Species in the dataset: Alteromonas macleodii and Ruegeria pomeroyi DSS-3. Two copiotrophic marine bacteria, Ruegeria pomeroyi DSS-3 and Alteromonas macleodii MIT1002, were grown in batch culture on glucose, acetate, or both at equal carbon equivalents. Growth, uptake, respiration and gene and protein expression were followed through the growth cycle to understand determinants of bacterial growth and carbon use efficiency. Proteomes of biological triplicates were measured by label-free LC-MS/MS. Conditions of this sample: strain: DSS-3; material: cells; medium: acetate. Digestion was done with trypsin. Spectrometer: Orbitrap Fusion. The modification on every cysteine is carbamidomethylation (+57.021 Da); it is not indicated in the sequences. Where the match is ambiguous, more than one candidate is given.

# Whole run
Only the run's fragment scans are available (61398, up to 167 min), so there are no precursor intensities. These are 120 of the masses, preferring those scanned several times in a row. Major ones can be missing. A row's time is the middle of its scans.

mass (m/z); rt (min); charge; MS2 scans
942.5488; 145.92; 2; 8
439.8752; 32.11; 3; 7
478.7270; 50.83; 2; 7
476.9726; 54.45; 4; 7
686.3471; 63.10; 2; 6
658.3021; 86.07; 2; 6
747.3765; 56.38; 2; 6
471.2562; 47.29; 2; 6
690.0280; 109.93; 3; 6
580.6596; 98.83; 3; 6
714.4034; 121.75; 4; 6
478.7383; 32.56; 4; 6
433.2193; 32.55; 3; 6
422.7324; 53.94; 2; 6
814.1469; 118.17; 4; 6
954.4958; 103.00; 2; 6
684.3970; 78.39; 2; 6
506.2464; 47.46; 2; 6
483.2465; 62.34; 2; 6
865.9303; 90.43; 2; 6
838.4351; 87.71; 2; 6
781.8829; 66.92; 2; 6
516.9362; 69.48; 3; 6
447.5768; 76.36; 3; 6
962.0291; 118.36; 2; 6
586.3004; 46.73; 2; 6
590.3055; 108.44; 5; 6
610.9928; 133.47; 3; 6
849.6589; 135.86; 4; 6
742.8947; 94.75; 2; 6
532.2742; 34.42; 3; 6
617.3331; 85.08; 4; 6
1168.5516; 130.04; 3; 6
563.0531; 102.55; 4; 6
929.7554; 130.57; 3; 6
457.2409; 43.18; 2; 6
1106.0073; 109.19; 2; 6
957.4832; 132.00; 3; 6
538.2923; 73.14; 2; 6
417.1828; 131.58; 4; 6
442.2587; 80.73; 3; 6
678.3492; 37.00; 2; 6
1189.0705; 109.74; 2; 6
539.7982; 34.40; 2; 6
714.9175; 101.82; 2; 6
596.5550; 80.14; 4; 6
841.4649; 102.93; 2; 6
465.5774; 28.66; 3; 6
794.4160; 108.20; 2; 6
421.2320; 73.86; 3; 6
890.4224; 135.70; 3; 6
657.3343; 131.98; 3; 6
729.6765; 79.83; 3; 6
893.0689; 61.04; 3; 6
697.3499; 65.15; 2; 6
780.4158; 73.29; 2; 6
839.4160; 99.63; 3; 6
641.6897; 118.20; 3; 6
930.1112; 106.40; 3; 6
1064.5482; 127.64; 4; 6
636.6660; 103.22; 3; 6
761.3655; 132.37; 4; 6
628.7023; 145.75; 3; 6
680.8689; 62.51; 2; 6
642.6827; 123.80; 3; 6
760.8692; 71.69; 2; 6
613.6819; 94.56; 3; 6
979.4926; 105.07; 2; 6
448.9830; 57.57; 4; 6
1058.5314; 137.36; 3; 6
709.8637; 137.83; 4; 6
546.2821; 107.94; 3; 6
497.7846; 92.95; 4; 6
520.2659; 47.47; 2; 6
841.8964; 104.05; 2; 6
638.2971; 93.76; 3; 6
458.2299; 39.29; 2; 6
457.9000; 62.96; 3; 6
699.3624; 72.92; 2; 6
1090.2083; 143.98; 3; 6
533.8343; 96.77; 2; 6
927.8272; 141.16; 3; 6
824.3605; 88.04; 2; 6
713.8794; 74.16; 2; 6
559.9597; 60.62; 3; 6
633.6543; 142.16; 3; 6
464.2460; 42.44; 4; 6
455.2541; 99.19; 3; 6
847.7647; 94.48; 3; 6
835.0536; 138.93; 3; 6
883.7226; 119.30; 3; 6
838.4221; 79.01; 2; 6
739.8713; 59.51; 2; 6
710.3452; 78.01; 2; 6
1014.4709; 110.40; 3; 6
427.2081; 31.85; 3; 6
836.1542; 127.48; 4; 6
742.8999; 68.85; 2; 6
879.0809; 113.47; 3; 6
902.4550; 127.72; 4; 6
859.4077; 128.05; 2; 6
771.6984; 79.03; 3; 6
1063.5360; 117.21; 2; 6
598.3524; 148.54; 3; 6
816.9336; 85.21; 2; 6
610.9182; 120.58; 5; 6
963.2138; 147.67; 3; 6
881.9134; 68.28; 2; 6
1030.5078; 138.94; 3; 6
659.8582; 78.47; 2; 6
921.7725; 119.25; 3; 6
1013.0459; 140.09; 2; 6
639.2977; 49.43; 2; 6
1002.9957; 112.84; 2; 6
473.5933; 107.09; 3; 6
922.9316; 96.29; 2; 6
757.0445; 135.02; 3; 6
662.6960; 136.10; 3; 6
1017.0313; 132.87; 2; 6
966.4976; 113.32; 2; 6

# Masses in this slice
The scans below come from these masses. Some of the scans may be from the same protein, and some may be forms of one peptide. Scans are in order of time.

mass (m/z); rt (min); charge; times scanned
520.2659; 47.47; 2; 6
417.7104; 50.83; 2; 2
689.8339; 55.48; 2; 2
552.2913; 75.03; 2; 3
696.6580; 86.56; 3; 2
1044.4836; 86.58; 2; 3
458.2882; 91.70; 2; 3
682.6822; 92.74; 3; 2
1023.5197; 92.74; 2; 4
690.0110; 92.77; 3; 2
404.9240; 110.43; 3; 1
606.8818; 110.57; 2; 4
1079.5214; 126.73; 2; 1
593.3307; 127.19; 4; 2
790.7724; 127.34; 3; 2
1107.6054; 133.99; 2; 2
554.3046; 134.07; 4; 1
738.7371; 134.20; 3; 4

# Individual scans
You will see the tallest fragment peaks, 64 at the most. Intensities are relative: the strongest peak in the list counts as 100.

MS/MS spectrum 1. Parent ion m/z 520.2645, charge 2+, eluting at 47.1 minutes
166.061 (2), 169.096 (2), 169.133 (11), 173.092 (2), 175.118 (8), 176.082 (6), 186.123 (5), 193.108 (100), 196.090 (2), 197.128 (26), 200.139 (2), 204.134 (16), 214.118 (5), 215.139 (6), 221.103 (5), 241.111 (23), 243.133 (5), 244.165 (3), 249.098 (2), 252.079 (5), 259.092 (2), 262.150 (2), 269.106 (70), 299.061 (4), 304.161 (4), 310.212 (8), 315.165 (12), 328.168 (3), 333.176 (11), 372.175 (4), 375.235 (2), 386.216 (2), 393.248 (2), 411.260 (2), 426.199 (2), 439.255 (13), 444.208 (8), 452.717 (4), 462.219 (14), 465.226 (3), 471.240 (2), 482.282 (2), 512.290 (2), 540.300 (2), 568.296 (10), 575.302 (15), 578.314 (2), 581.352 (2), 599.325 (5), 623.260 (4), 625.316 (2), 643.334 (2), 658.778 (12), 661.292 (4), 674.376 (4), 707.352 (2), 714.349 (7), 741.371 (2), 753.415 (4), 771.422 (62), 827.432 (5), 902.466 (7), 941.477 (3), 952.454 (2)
Identified fragments: 169.133: PV-CO internal; 186.123: y2-H2O; 197.128: PV internal; 204.134: y2; 215.139: IE-CO internal; 241.111: a2; 243.133: IE internal; 259.092: EE internal; 269.106: b2; 310.212: PVI internal; 315.165: y3-H2O; 328.168: MPV internal; 333.176: y3; 372.175: IEE internal; 386.216: y7^2; 439.255: PVIE internal; 444.208: y4-H2O; 462.219: y4; 465.226: b4; 471.240: VIEE internal; 568.296: PVIEE internal; 575.302: y5; 578.314: b5; 625.316: PVIEEG internal; 674.376: y6; 707.352: b6; 753.415: y7-H2O; 771.422: y7; 902.466: y8
Proposed peptides:
#1 HMPVIEEGK [99%]
Further peaks fit a co-eluting peptide: VNLDSHISR [z=2] - 175.118: y1; 214.118: b2; 262.150: y2; 375.235: y3; 512.290: y4; 599.325: y5; 714.349: y6; 827.432: y7; 941.477: y8

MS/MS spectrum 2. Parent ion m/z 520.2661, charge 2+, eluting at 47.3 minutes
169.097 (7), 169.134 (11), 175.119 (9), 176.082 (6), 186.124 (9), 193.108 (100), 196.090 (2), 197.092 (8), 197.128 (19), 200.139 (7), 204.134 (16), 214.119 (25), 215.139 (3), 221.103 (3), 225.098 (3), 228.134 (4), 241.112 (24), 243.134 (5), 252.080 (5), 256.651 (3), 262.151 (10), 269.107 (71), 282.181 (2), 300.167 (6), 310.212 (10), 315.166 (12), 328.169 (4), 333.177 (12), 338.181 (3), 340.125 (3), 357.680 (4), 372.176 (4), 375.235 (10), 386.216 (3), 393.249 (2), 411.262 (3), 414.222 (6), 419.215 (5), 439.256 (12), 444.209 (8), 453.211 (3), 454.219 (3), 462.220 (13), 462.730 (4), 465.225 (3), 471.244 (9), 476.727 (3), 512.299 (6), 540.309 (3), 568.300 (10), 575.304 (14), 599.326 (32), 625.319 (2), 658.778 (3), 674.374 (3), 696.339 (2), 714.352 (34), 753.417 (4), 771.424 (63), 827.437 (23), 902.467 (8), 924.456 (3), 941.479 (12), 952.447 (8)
The same precursor as scan 1 and at about the same time. Shared peaks include scan 1's y2, y3, y4, y5, y6, y7, y7^2 and y8.
Identified fragments: 186.124: y2-H2O; 204.134: y2; 241.112: a2; 269.107: b2; 310.212: PVI internal; 315.166: y3-H2O; 328.169: MPV internal; 333.177: y3; 372.176: IEE internal; 386.216: y7^2; 439.256: PVIE internal; 444.209: y4-H2O; 462.220: y4; 465.225: b4; 471.244: VIEE internal; 568.300: PVIEE internal; 575.304: y5; 625.319: PVIEEG internal; 674.374: y6; 753.417: y7-H2O; 771.424: y7; 902.467: y8
Proposed peptides:
#1 HMPVIEEGK [99%]
Further peaks fit a co-eluting peptide: VNLDSHISR [z=2] - 175.119: y1; 214.119: b2; 262.151: y2; 375.235: y3; 599.326: y5; 714.352: y6; 827.437: y7; 941.479: y8

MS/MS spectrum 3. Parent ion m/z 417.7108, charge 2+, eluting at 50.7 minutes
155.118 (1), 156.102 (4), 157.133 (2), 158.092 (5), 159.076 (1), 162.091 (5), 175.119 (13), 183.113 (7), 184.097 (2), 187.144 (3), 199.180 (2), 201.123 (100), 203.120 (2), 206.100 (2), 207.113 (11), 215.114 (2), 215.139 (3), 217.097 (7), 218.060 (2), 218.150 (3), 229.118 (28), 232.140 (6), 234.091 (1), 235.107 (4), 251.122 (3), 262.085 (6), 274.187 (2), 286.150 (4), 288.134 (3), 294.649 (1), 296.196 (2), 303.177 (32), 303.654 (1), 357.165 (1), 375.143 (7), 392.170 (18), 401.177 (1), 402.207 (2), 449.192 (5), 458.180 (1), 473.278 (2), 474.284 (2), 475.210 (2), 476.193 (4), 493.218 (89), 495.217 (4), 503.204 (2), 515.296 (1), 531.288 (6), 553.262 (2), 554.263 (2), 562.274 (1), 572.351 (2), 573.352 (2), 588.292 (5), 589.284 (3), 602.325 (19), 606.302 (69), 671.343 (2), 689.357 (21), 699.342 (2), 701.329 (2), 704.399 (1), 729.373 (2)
Identified fragments: 158.092: y1-NH3; 175.119: y1; 187.144: IT-CO internal; 201.123: a2; 215.114: y2-NH3; 215.139: IT internal; 218.060: CG internal; 229.118: b2; 232.140: y2; 234.091: TC-CO internal; 262.085: TC internal; 294.649: y5-H2O^2; 303.654: y5^2; 375.143: y3-NH3; 392.170: y3; 475.210: y4-H2O; 476.193: y4-NH3; 493.218: y4; 588.292: y5-H2O; 606.302: y5
Proposed peptides:
#1 DLITCGR [99%]

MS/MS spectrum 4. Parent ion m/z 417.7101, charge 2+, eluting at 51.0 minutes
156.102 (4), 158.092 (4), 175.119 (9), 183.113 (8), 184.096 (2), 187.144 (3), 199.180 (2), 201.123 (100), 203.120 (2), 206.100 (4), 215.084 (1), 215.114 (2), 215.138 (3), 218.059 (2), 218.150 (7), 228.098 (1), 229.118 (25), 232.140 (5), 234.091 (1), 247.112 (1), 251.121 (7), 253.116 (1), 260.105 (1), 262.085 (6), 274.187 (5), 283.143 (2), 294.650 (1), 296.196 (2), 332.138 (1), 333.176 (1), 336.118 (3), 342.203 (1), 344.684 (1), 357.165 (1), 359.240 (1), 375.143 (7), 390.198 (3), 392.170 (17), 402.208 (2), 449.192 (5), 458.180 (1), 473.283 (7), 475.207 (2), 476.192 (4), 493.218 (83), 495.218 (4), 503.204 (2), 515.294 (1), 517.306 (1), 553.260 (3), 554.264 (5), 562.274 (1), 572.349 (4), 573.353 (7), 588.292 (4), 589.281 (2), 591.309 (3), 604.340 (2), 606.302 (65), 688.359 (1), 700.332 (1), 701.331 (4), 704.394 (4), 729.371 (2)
Same precursor as scan 3 and at about the same time. The peaks in common include that scan's b2, y1, y2, y3, y4 and y5.
Identified fragments: 158.092: y1-NH3; 175.119: y1; 187.144: IT-CO internal; 201.123: a2; 215.114: y2-NH3; 215.138: IT internal; 218.059: CG internal; 229.118: b2; 232.140: y2; 234.091: TC-CO internal; 247.112: y4^2; 262.085: TC internal; 294.650: y5-H2O^2; 342.203: b3; 375.143: y3-NH3; 392.170: y3; 475.207: y4-H2O; 476.192: y4-NH3; 493.218: y4; 588.292: y5-H2O; 589.281: y5-NH3; 606.302: y5
Proposed peptides:
#1 DLITCGR [99%]
Further peaks fit a co-eluting peptide: MFYGDAK [z=2] - 218.150: y2; 333.176: y3; 390.198: y4; 553.260: y5; 700.332: y6

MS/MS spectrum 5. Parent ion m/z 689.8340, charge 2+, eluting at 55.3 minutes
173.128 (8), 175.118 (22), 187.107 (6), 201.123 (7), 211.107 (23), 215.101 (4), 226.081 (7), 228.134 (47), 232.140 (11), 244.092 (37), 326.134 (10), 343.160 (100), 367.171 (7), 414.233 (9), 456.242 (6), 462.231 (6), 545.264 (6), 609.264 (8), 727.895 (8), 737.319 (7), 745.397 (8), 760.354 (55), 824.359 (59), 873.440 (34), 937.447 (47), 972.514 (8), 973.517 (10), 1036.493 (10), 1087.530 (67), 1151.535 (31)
Identified fragments: 173.128: LS-CO internal; 175.118: y1; 187.107: DV-CO internal; 201.123: LS internal; 211.107: b2-NH3; 215.101: DV internal; 228.134: b2; 232.140: y2; 244.092: QD internal; 326.134: b3-NH3; 343.160: b3; 456.242: QDVL internal; 462.231: y4; 545.264: y5-CH4SO; 609.264: y5; 737.319: y6; 760.354: y7-CH4SO; 824.359: y7; 873.440: y8-CH4SO; 937.447: y8; 972.514: y9-CH4SO; 1036.493: y9; 1087.530: y10-CH4SO; 1151.535: y10
Proposed peptides:
#1 VQDVLSQM[Oxidation]TEGR [99%]

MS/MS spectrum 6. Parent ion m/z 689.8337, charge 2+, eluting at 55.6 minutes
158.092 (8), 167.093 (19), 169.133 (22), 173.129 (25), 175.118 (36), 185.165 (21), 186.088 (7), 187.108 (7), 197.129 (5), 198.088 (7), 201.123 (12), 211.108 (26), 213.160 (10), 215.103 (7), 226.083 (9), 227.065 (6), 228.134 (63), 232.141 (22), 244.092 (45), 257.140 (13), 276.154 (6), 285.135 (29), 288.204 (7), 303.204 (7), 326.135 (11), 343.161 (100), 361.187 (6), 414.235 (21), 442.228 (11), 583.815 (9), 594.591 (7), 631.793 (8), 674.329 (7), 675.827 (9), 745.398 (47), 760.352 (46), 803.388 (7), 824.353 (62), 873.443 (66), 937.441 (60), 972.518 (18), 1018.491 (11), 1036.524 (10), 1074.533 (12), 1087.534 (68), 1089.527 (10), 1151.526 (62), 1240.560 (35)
The same precursor as scan 5 and at about the same time. Shared peaks include that scan's b2, b3, y1, y2, y7, y8 and y10.
Identified fragments: 158.092: y1-NH3; 173.129: LS-CO internal; 175.118: y1; 185.165: VL-CO internal; 187.108: DV-CO internal; 201.123: LS internal; 211.108: b2-NH3; 213.160: VL internal; 215.103: DV internal; 228.134: b2; 232.141: y2; 244.092: QD internal; 326.135: b3-NH3; 343.161: b3; 361.187: y3; 414.235: a4; 442.228: b4; 631.793: y11-NH3^2; 824.353: y7; 873.443: y8-CH4SO; 937.441: y8; 1018.491: b9; 1036.524: y9; 1087.534: y10-CH4SO; 1151.526: y10
Proposed peptides:
#1 VQDVLSQM[Oxidation]TEGR [99%]

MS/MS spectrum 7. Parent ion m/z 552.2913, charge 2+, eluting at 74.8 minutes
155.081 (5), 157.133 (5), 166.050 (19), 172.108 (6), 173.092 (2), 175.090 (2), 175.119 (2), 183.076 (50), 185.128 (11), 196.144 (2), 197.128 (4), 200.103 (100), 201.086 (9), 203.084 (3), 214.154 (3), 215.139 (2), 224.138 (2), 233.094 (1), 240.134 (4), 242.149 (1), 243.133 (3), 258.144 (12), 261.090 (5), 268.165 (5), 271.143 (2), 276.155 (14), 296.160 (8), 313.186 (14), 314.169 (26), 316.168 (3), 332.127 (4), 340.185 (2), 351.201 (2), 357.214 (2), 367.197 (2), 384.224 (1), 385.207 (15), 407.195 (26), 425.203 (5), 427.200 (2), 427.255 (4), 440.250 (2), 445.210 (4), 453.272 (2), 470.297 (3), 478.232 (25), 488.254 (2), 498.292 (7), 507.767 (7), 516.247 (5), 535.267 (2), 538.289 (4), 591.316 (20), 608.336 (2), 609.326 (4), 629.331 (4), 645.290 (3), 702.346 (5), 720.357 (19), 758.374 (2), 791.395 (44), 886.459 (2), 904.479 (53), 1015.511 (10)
Identified fragments: 157.133: LA-CO internal; 172.108: a2; 173.092: AE-CO internal; 175.090: AM-CO internal; 183.076: b2-NH3; 185.128: LA internal; 200.103: b2; 201.086: AE internal; 203.084: AM internal; 214.154: QL-CO internal; 215.139: EL-CO internal; 233.094: ME-CO internal; 242.149: QL internal; 243.133: EL internal; 258.144: y2-H2O; 261.090: ME internal; 276.155: y2; 296.160: y5^2; 313.186: b3; 314.169: LAE internal; 316.168: LAM internal; 332.127: AME internal; 367.197: b4-NH3; 384.224: b4; 385.207: AELA internal; 407.195: y3; 427.255: LAEL internal; 445.210: ELAM internal; 478.232: y4; 507.767: y9-H2O^2; 591.316: y5; 608.336: b6-H2O; 609.326: b6-NH3; 702.346: y6-H2O; 720.357: y6; 791.395: y7; 904.479: y8; 1015.511: y9-NH3
Proposed peptides:
#1 AQLAELAMEK [99%]

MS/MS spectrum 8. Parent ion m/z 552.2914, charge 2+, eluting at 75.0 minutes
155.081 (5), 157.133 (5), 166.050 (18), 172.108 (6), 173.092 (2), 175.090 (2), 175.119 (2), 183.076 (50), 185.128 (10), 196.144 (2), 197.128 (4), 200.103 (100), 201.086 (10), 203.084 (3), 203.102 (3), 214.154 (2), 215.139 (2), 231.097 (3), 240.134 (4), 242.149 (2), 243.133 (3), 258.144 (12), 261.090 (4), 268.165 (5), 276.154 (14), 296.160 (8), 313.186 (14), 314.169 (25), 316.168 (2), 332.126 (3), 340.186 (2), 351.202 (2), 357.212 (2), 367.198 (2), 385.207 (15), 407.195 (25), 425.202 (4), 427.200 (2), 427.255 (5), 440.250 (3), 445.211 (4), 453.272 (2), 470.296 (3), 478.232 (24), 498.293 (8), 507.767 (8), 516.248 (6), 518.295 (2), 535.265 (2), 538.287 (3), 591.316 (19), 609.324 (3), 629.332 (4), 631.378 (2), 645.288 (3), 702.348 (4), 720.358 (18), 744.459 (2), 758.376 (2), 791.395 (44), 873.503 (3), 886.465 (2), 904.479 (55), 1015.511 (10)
Same precursor as scan 7 and at about the same time. The peaks in common include that scan's y2, y3, y4, y5, y5^2, y6, y7 and y8.
Identified fragments: 157.133: LA-CO internal; 172.108: a2; 173.092: AE-CO internal; 175.090: AM-CO internal; 183.076: b2-NH3; 185.128: LA internal; 200.103: b2; 201.086: AE internal; 203.084: AM internal; 214.154: QL-CO internal; 215.139: EL-CO internal; 242.149: QL internal; 243.133: EL internal; 258.144: y2-H2O; 261.090: ME internal; 276.154: y2; 296.160: y5^2; 313.186: b3; 314.169: LAE internal; 316.168: LAM internal; 332.126: AME internal; 367.198: b4-NH3; 385.207: AELA internal; 407.195: y3; 427.255: LAEL internal; 445.211: ELAM internal; 478.232: y4; 507.767: y9-H2O^2; 591.316: y5; 609.324: b6-NH3; 702.348: y6-H2O; 720.358: y6; 791.395: y7; 886.465: y8-H2O; 904.479: y8; 1015.511: y9-NH3
Proposed peptides:
#1 AQLAELAMEK [99%]

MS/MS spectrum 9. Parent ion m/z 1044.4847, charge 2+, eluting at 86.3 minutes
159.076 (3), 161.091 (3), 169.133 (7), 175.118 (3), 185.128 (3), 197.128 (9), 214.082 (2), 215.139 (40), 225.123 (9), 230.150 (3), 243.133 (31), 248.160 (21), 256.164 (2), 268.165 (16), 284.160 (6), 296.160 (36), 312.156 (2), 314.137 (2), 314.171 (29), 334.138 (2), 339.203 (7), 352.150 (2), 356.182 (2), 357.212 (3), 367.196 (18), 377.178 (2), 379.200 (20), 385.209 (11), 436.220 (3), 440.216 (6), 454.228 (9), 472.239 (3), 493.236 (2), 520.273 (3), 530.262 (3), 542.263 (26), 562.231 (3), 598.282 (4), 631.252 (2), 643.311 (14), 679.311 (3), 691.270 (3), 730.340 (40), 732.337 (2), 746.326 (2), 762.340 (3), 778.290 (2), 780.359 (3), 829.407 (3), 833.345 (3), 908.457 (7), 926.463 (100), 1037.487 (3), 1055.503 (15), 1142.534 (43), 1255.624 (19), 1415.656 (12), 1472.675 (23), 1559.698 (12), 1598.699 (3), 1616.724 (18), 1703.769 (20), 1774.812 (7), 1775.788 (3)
Identified fragments: 159.076: AS internal; 169.133: PV-CO internal; 185.128: LA internal; 197.128: PV internal; 215.139: a2; 225.123: b2-H2O; 230.150: y2-H2O; 243.133: b2; 248.160: y2; 256.164: LAA internal; 284.160: PVS internal; 296.160: b3-H2O; 314.137: SEP internal; 314.171: b3; 334.138: STY-H2O internal; 352.150: STY internal; 357.212: a4; 367.196: b4-H2O; 379.200: y3; 385.209: b4; 454.228: b5-H2O; 472.239: b5; 542.263: y4; 598.282: b7-H2O; 643.311: y5; 679.311: PVSTYM internal; 730.340: y6; 780.359: y14^2; 829.407: y7; 833.345: b9; 908.457: y8-H2O; 926.463: y8; 1037.487: y9-H2O; 1055.503: y9; 1142.534: y10; 1255.624: y11; 1415.656: y12; 1472.675: y13; 1559.698: y14; 1598.699: y15-H2O; 1616.724: y15; 1703.769: y16; 1774.812: y17
Proposed peptides:
#1 ELAASGSGCLSEPVSTYMTK [99%]

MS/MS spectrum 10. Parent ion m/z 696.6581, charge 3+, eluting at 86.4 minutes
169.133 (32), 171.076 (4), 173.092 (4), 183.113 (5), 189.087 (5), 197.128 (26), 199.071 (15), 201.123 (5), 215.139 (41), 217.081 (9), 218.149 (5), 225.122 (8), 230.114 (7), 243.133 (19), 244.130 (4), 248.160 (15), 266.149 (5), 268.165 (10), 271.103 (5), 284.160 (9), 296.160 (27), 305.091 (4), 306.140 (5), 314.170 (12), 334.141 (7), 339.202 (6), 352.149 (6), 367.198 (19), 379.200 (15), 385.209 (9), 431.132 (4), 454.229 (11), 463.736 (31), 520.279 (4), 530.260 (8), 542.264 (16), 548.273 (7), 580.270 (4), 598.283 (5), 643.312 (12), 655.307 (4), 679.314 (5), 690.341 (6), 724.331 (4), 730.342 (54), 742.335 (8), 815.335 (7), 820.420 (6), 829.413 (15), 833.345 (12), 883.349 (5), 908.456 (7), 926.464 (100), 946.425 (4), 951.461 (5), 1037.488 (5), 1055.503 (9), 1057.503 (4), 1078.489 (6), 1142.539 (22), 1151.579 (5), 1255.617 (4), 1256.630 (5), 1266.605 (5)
Same neutral mass as scan 9, at another charge and at about the same time. Shared peaks include that scan's y4, y5, y6, y7, y8, y9, y10 and y11.
Identified fragments: 169.133: PV-CO internal; 171.076: ST-H2O internal; 183.113: LS-H2O internal; 189.087: ST internal; 197.128: PV internal; 199.071: SE-H2O internal; 201.123: LS internal; 215.139: a2; 217.081: SE internal; 225.122: b2-H2O; 230.114: AAS internal; 243.133: b2; 248.160: y2; 266.149: PVS-H2O internal; 284.160: PVS internal; 296.160: b3-H2O; 305.091: SGC internal; 314.170: b3; 334.141: STY-H2O internal; 352.149: STY internal; 367.198: b4-H2O; 379.200: y3; 385.209: b4; 454.229: b5-H2O; 463.736: y8^2; 542.264: y4; 548.273: PVSTY internal; 598.283: b7-H2O; 643.312: y5; 655.307: b8-H2O; 679.314: PVSTYM internal; 730.342: y6; 815.335: b9-H2O; 829.413: y7; 833.345: b9; 908.456: y8-H2O; 926.464: y8; 946.425: b10; 1037.488: y9-H2O; 1055.503: y9; 1142.539: y10; 1255.617: y11; 1256.630: y11+i
Proposed peptides:
#1 ELAASGSGCLSEPVSTYMTK [99%]

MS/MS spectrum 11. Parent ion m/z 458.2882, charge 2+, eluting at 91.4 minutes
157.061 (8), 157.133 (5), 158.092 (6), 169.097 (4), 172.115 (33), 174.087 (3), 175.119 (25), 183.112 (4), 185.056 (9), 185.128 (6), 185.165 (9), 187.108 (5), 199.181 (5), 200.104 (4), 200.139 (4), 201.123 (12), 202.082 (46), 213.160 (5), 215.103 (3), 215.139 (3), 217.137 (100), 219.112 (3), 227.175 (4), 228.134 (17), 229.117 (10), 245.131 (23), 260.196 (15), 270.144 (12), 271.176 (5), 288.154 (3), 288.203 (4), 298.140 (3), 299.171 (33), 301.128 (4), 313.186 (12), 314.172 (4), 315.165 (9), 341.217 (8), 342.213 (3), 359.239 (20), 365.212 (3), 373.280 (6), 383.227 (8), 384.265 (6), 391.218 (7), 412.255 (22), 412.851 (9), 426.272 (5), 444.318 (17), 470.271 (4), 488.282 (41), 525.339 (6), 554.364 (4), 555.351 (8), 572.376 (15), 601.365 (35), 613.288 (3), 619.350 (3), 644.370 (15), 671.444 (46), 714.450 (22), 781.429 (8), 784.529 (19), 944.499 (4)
Identified fragments: 217.137: a2; 245.131: b2; 260.196: y2; 299.171: VQA internal; 313.186: QAI internal; 341.217: LVQ internal; 373.280: y3; 412.255: LVQA internal; 426.272: QAIL internal; 444.318: y4; 555.351: y5-NH3; 572.376: y5; 671.444: y6; 784.529: y7
Proposed peptides:
#1 MLVQAILK [99%]
Further peaks fit a co-eluting peptide: VDLVYHGLDLAR [z=3] - 175.119: y1; 215.103: b2; 359.239: y3; 644.370: y6; 781.429: y7; 944.499: y8

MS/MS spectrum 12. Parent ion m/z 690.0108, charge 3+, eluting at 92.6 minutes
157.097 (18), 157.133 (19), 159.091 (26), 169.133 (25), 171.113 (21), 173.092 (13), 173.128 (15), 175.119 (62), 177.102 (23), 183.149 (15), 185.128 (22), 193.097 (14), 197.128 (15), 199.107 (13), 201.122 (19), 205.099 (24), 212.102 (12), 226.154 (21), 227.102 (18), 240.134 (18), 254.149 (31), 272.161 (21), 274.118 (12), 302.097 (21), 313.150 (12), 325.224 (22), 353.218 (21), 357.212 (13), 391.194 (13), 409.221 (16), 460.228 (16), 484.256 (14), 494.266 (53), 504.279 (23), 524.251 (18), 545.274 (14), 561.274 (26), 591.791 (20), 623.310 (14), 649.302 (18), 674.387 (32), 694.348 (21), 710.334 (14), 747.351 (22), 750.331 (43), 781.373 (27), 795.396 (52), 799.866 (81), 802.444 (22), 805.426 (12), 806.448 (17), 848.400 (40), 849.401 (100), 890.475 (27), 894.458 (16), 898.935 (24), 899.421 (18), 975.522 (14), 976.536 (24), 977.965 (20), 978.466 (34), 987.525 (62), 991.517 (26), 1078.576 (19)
Identified fragments: 171.113: b2; 175.119: y1; 254.149: b3-H2O; 272.161: b3; 353.218: b4-H2O; 357.212: GTVV internal; 391.194: y3; 504.279: y4; 591.791: y11^2; 649.302: y12^2; 674.387: y6; 750.331: y14^2; 799.866: y15^2; 802.444: y7; 849.401: y16^2; 898.935: y17^2; 977.965: y19^2; 978.466: y19^2+i
Proposed peptides:
#1 IGTVVVSDDGETAQGILSER and a sodium ion in place of a proton (+21.982 Da), position not fixed by the fragments [90%]

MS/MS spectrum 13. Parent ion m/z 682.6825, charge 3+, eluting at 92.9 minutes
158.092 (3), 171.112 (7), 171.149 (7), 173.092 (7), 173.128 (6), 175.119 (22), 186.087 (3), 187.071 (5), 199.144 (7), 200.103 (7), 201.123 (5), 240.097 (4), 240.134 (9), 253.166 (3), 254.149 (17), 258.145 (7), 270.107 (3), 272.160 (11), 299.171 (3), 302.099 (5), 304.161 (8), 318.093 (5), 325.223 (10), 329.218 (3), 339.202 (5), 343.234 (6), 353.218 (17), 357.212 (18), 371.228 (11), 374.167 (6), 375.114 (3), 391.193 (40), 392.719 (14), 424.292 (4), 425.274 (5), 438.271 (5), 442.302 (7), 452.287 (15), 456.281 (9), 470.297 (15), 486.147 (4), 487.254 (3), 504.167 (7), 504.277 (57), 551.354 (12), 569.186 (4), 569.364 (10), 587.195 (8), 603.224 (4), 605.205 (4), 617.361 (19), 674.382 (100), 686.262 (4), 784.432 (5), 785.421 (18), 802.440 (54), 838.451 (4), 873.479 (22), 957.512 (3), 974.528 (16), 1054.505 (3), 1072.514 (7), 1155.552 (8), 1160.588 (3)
Compared with scan 12, this peptide measures about 21.98 Da lighter. Recurring here: scan 12's b2, b3, y1, y3, y4, y6 and y7.
Identified fragments: 158.092: y1-NH3; 171.112: b2; 171.149: VV-CO internal; 173.092: TA internal; 173.128: TV-CO internal; 175.119: y1; 186.087: QG internal; 187.071: GE internal; 199.144: VV internal; 200.103: AQ internal; 201.123: TV internal; 240.134: GTV-H2O internal; 254.149: b3-H2O; 258.145: GTV internal; 272.160: b3; 299.171: QGI internal; 302.099: DGE internal; 304.161: y2; 318.093: SDD internal; 343.234: a4; 353.218: b4-H2O; 357.212: GTVV internal; 371.228: b4; 374.167: y3-NH3; 375.114: SDDG internal; 391.193: y3; 392.719: y7-H2O^2; 442.302: a5; 452.287: b5-H2O; 470.297: b5; 487.254: y4-NH3; 504.277: y4; 551.354: b6-H2O; 569.364: b6; 617.361: y5; 674.382: y6; 784.432: y7-H2O; 785.421: y7-NH3; 802.440: y7; 873.479: y8; 974.528: y9; 1054.505: b11-H2O; 1072.514: b11; 1155.552: b12-H2O; 1160.588: y11
Proposed peptides:
#1 IGTVVVSDDGETAQGILSER [99%]

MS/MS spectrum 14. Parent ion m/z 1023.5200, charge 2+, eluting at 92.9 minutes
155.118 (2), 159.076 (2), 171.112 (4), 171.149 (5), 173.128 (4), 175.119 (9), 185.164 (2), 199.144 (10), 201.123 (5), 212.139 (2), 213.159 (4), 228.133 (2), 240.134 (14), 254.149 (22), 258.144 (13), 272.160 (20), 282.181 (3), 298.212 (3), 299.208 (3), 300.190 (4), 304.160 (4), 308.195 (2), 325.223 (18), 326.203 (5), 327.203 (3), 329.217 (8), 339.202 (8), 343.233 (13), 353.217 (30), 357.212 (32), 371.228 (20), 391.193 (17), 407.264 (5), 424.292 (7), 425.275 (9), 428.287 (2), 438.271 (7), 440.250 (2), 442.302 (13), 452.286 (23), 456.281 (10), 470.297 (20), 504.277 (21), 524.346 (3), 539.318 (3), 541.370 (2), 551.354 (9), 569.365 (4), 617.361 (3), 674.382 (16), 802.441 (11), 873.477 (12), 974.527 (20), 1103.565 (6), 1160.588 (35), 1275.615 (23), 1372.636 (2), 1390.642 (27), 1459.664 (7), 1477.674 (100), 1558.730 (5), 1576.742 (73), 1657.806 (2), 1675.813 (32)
The same neutral mass as scan 13, in a different charge state and at about the same time. Recurring here: scan 13's y3, y4, y5, y6, y7, y8, y9 and y11.
Identified fragments: 159.076: GT internal; 171.112: b2; 171.149: VV-CO internal; 173.128: TV-CO internal; 175.119: y1; 199.144: VV internal; 201.123: TV internal; 240.134: GTV-H2O internal; 254.149: b3-H2O; 258.144: GTV internal; 272.160: b3; 282.181: TVV-H2O internal; 298.212: VVV internal; 300.190: TVV internal; 304.160: y2; 343.233: a4; 353.217: b4-H2O; 357.212: GTVV internal; 371.228: b4; 391.193: y3; 442.302: a5; 452.286: b5-H2O; 470.297: b5; 504.277: y4; 541.370: a6; 551.354: b6-H2O; 569.365: b6; 617.361: y5; 674.382: y6; 802.441: y7; 873.477: y8; 974.527: y9; 1103.565: y10; 1160.588: y11; 1275.615: y12; 1390.642: y13; 1459.664: y14-H2O; 1477.674: y14; 1558.730: y15-H2O; 1576.742: y15; 1657.806: y16-H2O; 1675.813: y16
Proposed peptides:
#1 IGTVVVSDDGETAQGILSER [99%]

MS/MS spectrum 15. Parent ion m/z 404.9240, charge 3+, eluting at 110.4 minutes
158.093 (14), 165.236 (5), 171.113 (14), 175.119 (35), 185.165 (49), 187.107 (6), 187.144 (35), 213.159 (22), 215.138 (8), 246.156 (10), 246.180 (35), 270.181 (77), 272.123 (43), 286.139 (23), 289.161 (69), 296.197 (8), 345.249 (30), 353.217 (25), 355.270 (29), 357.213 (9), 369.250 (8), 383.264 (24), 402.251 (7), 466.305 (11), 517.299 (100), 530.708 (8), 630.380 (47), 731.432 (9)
Identified fragments: 171.113: GL internal; 185.165: a2; 187.144: TL-CO internal; 213.159: b2; 215.138: TL internal; 246.180: y2; 270.181: b3; 272.123: GDV internal; 286.139: LGD internal; 345.249: y3; 355.270: a4; 357.213: y7-H2O^2; 369.250: VGLV internal; 383.264: b4; 517.299: y5; 630.380: y6; 731.432: y7
Proposed peptides:
#1 LVGLVTLGDVVK [99%]

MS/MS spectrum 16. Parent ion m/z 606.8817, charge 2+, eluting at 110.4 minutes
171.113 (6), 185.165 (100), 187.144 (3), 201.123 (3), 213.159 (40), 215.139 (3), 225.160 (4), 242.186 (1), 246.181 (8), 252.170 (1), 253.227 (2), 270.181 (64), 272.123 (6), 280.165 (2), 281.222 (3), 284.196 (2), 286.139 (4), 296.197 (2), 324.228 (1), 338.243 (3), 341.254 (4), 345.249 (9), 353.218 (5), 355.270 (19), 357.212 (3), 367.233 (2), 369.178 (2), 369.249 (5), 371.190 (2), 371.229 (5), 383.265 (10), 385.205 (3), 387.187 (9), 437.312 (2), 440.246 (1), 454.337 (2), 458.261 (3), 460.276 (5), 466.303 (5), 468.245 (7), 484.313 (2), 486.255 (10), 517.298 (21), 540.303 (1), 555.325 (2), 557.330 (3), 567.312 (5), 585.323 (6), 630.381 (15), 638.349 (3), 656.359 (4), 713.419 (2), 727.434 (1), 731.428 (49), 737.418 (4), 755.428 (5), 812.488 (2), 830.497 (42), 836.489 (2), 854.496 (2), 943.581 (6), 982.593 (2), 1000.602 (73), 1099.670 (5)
Same neutral mass as scan 15, in a different charge state and at about the same time. Shared peaks include scan 15's b2, b3, b4, y2, y3, y5, y6 and y7.
Identified fragments: 171.113: GL internal; 185.165: a2; 187.144: TL-CO internal; 201.123: VT internal; 213.159: b2; 215.139: TL internal; 242.186: a3; 246.181: y2; 252.170: b3-H2O; 270.181: b3; 272.123: GDV internal; 286.139: LGD internal; 345.249: y3; 355.270: a4; 357.212: y7-H2O^2; 369.249: VGLV internal; 371.190: GDVV internal; 371.229: GLVT internal; 383.265: b4; 385.205: LGDV internal; 387.187: TLGD internal; 460.276: y4; 517.298: y5; 630.381: y6; 713.419: y7-H2O; 731.428: y7; 812.488: y8-H2O; 830.497: y8; 943.581: y9; 982.593: y10-H2O; 1000.602: y10; 1099.670: y11
Proposed peptides:
#1 LVGLVTLGDVVK [99%]

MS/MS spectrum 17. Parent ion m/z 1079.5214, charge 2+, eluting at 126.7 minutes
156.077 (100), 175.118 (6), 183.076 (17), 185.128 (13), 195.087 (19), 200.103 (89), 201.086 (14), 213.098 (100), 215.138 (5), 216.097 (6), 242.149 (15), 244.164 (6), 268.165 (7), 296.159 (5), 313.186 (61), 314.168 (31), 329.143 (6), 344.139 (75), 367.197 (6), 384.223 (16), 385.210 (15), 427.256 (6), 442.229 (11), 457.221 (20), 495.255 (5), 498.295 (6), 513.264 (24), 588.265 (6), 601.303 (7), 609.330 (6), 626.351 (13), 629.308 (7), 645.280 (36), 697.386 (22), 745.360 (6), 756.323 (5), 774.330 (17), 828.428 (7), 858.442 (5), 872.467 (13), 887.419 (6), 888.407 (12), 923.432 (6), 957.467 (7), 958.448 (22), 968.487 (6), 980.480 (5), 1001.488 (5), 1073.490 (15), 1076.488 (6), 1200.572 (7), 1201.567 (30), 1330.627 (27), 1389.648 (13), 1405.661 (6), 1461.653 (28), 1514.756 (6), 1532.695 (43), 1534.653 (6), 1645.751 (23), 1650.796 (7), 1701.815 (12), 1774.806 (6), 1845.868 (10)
Relative to scan 8, this peptide measures about 1054.46 Da heavier. Recurring here: that scan's b2 and b3. Moved by the same mass: that scan's y2 to 1330.627 (y12 here), y3 to 1461.653 (y13 here), y4 to 1532.695 (y14 here), y5 to 1645.751 (y15 here), y6 to 1774.806 (y16 here).
Identified fragments: 156.077: y1; 183.076: b2-NH3; 185.128: LA internal; 195.087: y2-H2O; 200.103: b2; 201.086: AE internal; 213.098: y2; 242.149: QL internal; 296.159: b3-NH3; 313.186: b3; 314.168: LAE internal; 344.139: y3; 367.197: b4-NH3; 384.223: b4; 385.210: AELA internal; 427.256: LAEL internal; 442.229: QLAE internal; 457.221: y4; 495.255: b5-H2O; 513.264: b5; 588.265: y5; 609.330: b6-NH3; 626.351: b6; 645.280: y6; 697.386: b7; 756.323: y7-H2O; 774.330: y7; 828.428: b8; 887.419: y8; 923.432: y17^2; 957.467: b9; 958.448: y9; 1073.490: y10; 1200.572: b11; 1201.567: y11; 1330.627: y12; 1461.653: y13; 1532.695: y14; 1645.751: y15; 1701.815: b16; 1774.806: y16; 1845.868: y17
Proposed peptides:
#1 AQLAELAMEKDALEGMIMGH [99%]

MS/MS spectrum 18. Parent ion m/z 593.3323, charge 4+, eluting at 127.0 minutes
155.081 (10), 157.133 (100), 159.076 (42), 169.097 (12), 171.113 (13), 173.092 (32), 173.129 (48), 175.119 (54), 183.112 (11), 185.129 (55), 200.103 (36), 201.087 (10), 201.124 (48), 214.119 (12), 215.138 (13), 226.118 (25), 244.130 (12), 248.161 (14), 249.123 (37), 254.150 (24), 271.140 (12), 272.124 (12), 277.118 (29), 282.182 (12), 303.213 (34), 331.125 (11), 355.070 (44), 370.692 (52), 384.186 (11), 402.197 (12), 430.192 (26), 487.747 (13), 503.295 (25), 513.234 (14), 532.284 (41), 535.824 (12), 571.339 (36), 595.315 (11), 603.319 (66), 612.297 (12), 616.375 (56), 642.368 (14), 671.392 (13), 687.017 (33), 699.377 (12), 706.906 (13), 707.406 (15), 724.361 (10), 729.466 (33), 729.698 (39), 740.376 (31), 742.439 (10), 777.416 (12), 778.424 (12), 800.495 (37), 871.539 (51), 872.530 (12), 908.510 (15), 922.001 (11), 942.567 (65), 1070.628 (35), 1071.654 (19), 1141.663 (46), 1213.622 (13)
Identified fragments: 159.076: b2; 175.119: y1; 214.119: AAA internal; 226.118: AAT-H2O internal; 244.130: AAT internal; 271.140: AQA internal; 272.124: DGV internal; 303.213: y2; 331.125: b4; 402.197: a5; 430.192: b5; 503.295: y4; 535.824: y10^2; 571.339: y11^2; 612.297: b7-H2O; 616.375: y5; 671.392: y13^2; 706.906: y14^2; 707.406: y14^2+i; 729.466: y6; 742.439: y15^2; 800.495: y7; 871.539: y8; 942.567: y9; 1070.628: y10; 1141.663: y11
Proposed peptides:
#1 ASDGVVTVSAAATVAQAAAILAEKR [99%]

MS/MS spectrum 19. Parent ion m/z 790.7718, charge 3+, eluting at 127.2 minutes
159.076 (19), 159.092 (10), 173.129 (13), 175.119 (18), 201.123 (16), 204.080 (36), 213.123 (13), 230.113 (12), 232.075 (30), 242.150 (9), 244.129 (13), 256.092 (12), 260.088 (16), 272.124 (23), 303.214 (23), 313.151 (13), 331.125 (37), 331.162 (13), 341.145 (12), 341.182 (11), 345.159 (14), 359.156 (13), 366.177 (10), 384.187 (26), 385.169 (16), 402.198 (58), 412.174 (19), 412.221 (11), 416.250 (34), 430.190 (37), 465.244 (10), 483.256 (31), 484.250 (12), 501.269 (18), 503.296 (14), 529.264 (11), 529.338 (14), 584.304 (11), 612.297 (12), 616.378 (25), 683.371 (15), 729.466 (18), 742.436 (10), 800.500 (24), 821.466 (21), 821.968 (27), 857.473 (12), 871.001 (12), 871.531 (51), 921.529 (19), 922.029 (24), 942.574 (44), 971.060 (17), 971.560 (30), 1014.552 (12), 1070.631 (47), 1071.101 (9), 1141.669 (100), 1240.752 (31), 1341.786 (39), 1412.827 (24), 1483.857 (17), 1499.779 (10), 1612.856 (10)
Same neutral mass as scan 18, in a different charge state and at about the same time. Shared peaks include scan 18's y5, y6, y7, y8, y9, y10, y11 and y15^2.
Identified fragments: 159.076: b2; 173.129: VT-CO internal; 175.119: y1; 201.123: VT internal; 230.113: SAA internal; 244.129: AAT internal; 256.092: b3-H2O; 260.088: SDG internal; 272.124: DGV internal; 303.214: y2; 331.125: b4; 359.156: SDGV internal; 402.198: a5; 430.190: b5; 501.269: a6; 503.296: y4; 529.264: b6; 612.297: b7-H2O; 616.378: y5; 729.466: y6; 742.436: y15^2; 800.500: y7; 821.466: y17^2; 821.968: y17^2+i; 871.001: y18^2; 871.531: y8; 921.529: y19^2; 922.029: y19^2+i; 942.574: y9; 971.060: y20^2; 971.560: y20^2+i; 1070.631: y10; 1141.669: y11; 1341.786: y13; 1412.827: y14; 1483.857: y15; 1499.779: b17
Proposed peptides:
#1 ASDGVVTVSAAATVAQAAAILAEKR [99%]

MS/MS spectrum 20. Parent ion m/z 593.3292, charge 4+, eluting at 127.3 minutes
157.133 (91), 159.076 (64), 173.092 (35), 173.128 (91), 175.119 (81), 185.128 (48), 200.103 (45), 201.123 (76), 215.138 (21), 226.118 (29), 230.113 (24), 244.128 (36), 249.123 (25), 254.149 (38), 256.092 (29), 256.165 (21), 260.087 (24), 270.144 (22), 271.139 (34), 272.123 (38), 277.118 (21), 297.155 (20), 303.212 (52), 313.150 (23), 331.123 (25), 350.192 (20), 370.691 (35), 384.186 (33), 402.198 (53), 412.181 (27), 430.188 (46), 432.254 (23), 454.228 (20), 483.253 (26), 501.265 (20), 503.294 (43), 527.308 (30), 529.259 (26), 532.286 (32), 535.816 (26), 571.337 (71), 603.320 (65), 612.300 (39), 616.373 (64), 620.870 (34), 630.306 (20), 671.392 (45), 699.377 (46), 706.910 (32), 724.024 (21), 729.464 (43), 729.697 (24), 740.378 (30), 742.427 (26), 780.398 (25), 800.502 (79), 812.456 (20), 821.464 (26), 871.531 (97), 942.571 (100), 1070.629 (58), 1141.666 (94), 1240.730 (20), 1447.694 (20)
The same neutral mass as scan 19, in a different charge state and at about the same time. The peaks in common include scan 19's y6, y7, y8, y9, y10, y11, y15^2 and y17^2.
Identified fragments: 157.133: AI-CO internal; 159.076: b2; 173.092: AT internal; 173.128: VT-CO internal; 175.119: y1; 185.128: AI internal; 200.103: AQ internal; 201.123: VT internal; 226.118: AAT-H2O internal; 230.113: SAA internal; 244.128: AAT internal; 256.092: b3-H2O; 256.165: GVV internal; 260.087: SDG internal; 271.139: AQA internal; 272.123: DGV internal; 303.212: y2; 331.123: b4; 402.198: a5; 412.181: b5-H2O; 430.188: b5; 432.254: y3; 501.265: a6; 503.294: y4; 527.308: y10-NH3^2; 529.259: b6; 535.816: y10^2; 571.337: y11^2; 612.300: b7-H2O; 616.373: y5; 620.870: y12^2; 630.306: b7; 671.392: y13^2; 706.910: y14^2; 729.464: y6; 742.427: y15^2; 800.502: y7; 812.456: y17-H2O^2; 821.464: y17^2; 871.531: y8; 942.571: y9; 1070.629: y10; 1141.666: y11; 1240.730: y12
Proposed peptides:
#1 ASDGVVTVSAAATVAQAAAILAEKR [99%]

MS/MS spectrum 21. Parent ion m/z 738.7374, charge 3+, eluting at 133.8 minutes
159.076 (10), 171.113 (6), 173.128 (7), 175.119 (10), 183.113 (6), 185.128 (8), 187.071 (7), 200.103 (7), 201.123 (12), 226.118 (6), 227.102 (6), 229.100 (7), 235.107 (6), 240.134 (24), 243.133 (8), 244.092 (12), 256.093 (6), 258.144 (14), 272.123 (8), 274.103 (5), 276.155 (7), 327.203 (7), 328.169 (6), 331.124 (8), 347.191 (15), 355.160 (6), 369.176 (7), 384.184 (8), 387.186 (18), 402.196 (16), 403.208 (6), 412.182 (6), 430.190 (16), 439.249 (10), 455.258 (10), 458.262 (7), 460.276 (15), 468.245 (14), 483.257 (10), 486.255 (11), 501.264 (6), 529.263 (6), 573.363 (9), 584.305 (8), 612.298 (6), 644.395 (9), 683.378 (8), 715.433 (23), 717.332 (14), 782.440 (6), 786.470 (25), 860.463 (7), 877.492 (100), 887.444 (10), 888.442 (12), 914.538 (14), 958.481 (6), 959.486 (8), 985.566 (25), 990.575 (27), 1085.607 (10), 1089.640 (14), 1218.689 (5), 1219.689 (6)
Compared with scan 20, the neutral mass is about 156.10 Da lighter. The peaks in common include scan 20's b2, b4, b5 and b6. Shifted by that mass: scan 20's y3 to 276.155 (y2 here), y4 to 347.191 (y3 here), y5 to 460.276 (y4 here), y6 to 573.363 (y5 here), y7 to 644.395 (y6 here).
Identified fragments: 159.076: b2; 256.093: b3-H2O; 258.144: y2-H2O; 272.123: DGV internal; 274.103: b3; 276.155: y2; 327.203: AAAI internal; 331.124: b4; 347.191: y3; 402.196: a5; 412.182: b5-H2O; 430.190: b5; 460.276: y4; 501.264: a6; 529.263: b6; 573.363: y5; 612.298: b7-H2O; 644.395: y6; 715.433: y7; 786.470: y8; 887.444: b10; 888.442: b10+i; 958.481: b11; 985.566: y10
Proposed peptides:
#1 ASDGVVTVSAAATVAQAAAILAEK [99%]
Further peaks fit a co-eluting peptide: DAGLGVAVLRPEQALAPMVVAGLGQEMPR [z=4] - 175.119: y1; 187.071: b2; 244.092: b3; 403.208: y3; 584.305: b7; 717.332: y6

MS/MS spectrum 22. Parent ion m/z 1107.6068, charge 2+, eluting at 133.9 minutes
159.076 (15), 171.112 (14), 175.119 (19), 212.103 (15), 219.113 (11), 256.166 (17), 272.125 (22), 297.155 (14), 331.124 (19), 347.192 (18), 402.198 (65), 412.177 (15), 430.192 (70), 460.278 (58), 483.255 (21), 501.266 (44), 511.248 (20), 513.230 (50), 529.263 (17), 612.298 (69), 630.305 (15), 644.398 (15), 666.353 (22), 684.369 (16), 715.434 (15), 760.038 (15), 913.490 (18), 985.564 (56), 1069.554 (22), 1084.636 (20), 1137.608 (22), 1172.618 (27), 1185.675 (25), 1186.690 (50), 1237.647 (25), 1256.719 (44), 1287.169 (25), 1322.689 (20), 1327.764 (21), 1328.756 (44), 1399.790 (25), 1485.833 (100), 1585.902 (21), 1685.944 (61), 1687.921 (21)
Same neutral mass as scan 21, in a different charge state and at about the same time. Shared peaks include that scan's b4, b5, b6, y3, y4, y6, y7 and y10.
Identified fragments: 159.076: b2; 171.112: VA internal; 256.166: GVV internal; 272.125: DGV internal; 331.124: b4; 347.192: y3; 402.198: a5; 412.177: b5-H2O; 430.192: b5; 460.278: y4; 501.266: a6; 511.248: b6-H2O; 529.263: b6; 612.298: b7-H2O; 630.305: b7; 644.398: y6; 715.434: y7; 985.564: y10; 1084.636: y11; 1185.675: y12; 1256.719: y13; 1327.764: y14; 1485.833: y16; 1685.944: y18
Proposed peptides:
#1 ASDGVVTVSAAATVAQAAAILAEK [99%]

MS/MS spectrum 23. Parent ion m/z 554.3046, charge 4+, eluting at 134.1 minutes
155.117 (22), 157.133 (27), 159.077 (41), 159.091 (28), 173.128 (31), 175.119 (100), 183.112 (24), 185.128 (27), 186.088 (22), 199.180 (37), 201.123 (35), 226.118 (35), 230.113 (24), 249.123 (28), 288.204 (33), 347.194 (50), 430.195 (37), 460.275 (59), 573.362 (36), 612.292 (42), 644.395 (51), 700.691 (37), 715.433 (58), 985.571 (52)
The same neutral mass as scan 21, in a different charge state and at about the same time. The peaks in common include scan 21's b2, b5, y3, y4, y5, y6, y7 and y10.
Identified fragments: 157.133: AI-CO internal; 159.077: b2; 173.128: VT-CO internal; 183.112: VT-H2O internal; 185.128: AI internal; 201.123: VT internal; 230.113: SAA internal; 347.194: y3; 430.195: b5; 460.275: y4; 573.362: y5; 612.292: b7-H2O; 644.395: y6; 715.433: y7; 985.571: y10
Proposed peptides:
#1 ASDGVVTVSAAATVAQAAAILAEK [90%]

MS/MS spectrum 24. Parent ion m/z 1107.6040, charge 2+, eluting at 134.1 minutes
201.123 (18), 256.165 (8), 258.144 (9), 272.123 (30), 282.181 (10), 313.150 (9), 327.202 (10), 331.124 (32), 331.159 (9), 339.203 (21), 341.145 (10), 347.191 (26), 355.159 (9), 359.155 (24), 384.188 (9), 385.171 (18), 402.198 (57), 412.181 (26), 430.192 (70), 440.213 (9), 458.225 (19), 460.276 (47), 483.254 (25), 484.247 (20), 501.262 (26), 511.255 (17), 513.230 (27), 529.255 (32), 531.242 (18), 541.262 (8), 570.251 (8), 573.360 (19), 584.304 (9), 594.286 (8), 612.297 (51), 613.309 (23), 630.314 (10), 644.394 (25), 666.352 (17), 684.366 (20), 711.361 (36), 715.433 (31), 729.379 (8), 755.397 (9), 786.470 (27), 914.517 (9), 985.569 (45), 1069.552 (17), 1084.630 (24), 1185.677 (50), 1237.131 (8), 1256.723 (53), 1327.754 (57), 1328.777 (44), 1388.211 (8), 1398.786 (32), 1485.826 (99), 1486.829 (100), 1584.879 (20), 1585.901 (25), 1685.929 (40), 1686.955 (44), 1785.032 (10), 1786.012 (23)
Same neutral mass as scan 21, at another charge and at about the same time. Recurring here: scan 21's b6, y3, y4, y5, y6, y7, y8 and y10.
Identified fragments: 201.123: VT internal; 256.165: GVV internal; 258.144: y2-H2O; 272.123: DGV internal; 327.202: AAAI internal; 331.124: b4; 347.191: y3; 359.155: SDGV internal; 402.198: a5; 412.181: b5-H2O; 430.192: b5; 460.276: y4; 501.262: a6; 511.255: b6-H2O; 529.255: b6; 573.360: y5; 612.297: b7-H2O; 630.314: b7; 644.394: y6; 711.361: b8-H2O; 715.433: y7; 729.379: b8; 786.470: y8; 914.517: y9; 985.569: y10; 1084.630: y11; 1185.677: y12; 1256.723: y13; 1327.754: y14; 1398.786: y15; 1485.826: y16; 1486.829: y16+i; 1584.879: y17; 1685.929: y18; 1785.032: y19
Proposed peptides:
#1 ASDGVVTVSAAATVAQAAAILAEK [99%]

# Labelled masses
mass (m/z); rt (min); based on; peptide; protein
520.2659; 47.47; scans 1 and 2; HMPVIEEGK; CBS domain protein (Q5LRC8)
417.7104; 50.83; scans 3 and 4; DLITCGR; CBS domain protein (Q5LRC8)
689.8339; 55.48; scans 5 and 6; VQDVLSQM[Oxidation]TEGR; CBS domain protein (Q5LRC8)
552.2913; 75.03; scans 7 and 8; AQLAELAMEK; CBS domain protein (Q5LRC8)
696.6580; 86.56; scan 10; ELAASGSGCLSEPVSTYMTK; CBS domain protein (Q5LRC8)
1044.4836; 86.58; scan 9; ELAASGSGCLSEPVSTYMTK; CBS domain protein (Q5LRC8)
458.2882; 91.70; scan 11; MLVQAILK; CBS domain protein (Q5LRC8)
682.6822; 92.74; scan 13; IGTVVVSDDGETAQGILSER; CBS domain protein (Q5LRC8)
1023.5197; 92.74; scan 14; IGTVVVSDDGETAQGILSER; CBS domain protein (Q5LRC8)
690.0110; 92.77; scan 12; IGTVVVSDDGETAQGILSER with a sodium ion in place of a proton (+21.982 Da); the site is not settled; CBS domain protein (Q5LRC8)
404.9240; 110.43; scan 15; LVGLVTLGDVVK; CBS domain protein (Q5LRC8)
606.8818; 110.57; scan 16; LVGLVTLGDVVK; CBS domain protein (Q5LRC8)
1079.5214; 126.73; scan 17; AQLAELAMEKDALEGMIMGH; CBS domain protein (Q5LRC8)
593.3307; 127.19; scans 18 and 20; ASDGVVTVSAAATVAQAAAILAEKR; CBS domain protein (Q5LRC8)
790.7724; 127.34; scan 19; ASDGVVTVSAAATVAQAAAILAEKR; CBS domain protein (Q5LRC8)
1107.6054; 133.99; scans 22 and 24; ASDGVVTVSAAATVAQAAAILAEK; CBS domain protein (Q5LRC8)
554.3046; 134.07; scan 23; ASDGVVTVSAAATVAQAAAILAEK; CBS domain protein (Q5LRC8)
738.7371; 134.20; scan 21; ASDGVVTVSAAATVAQAAAILAEK; CBS domain protein (Q5LRC8)

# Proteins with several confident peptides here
- Scans 1, 2, 3, 4, 5, 6, 7, 8, 9, 10, 11, 12, 13, 14, 15, 16, 17, 18, 19, 20, 21, 22, 23 and 24: 11 peptides of CBS domain protein (SPO2201, Q5LRC8). These scans cover residues 1-8, 11-55, 60-86, 90-101 and 104-144 of its 144 residues.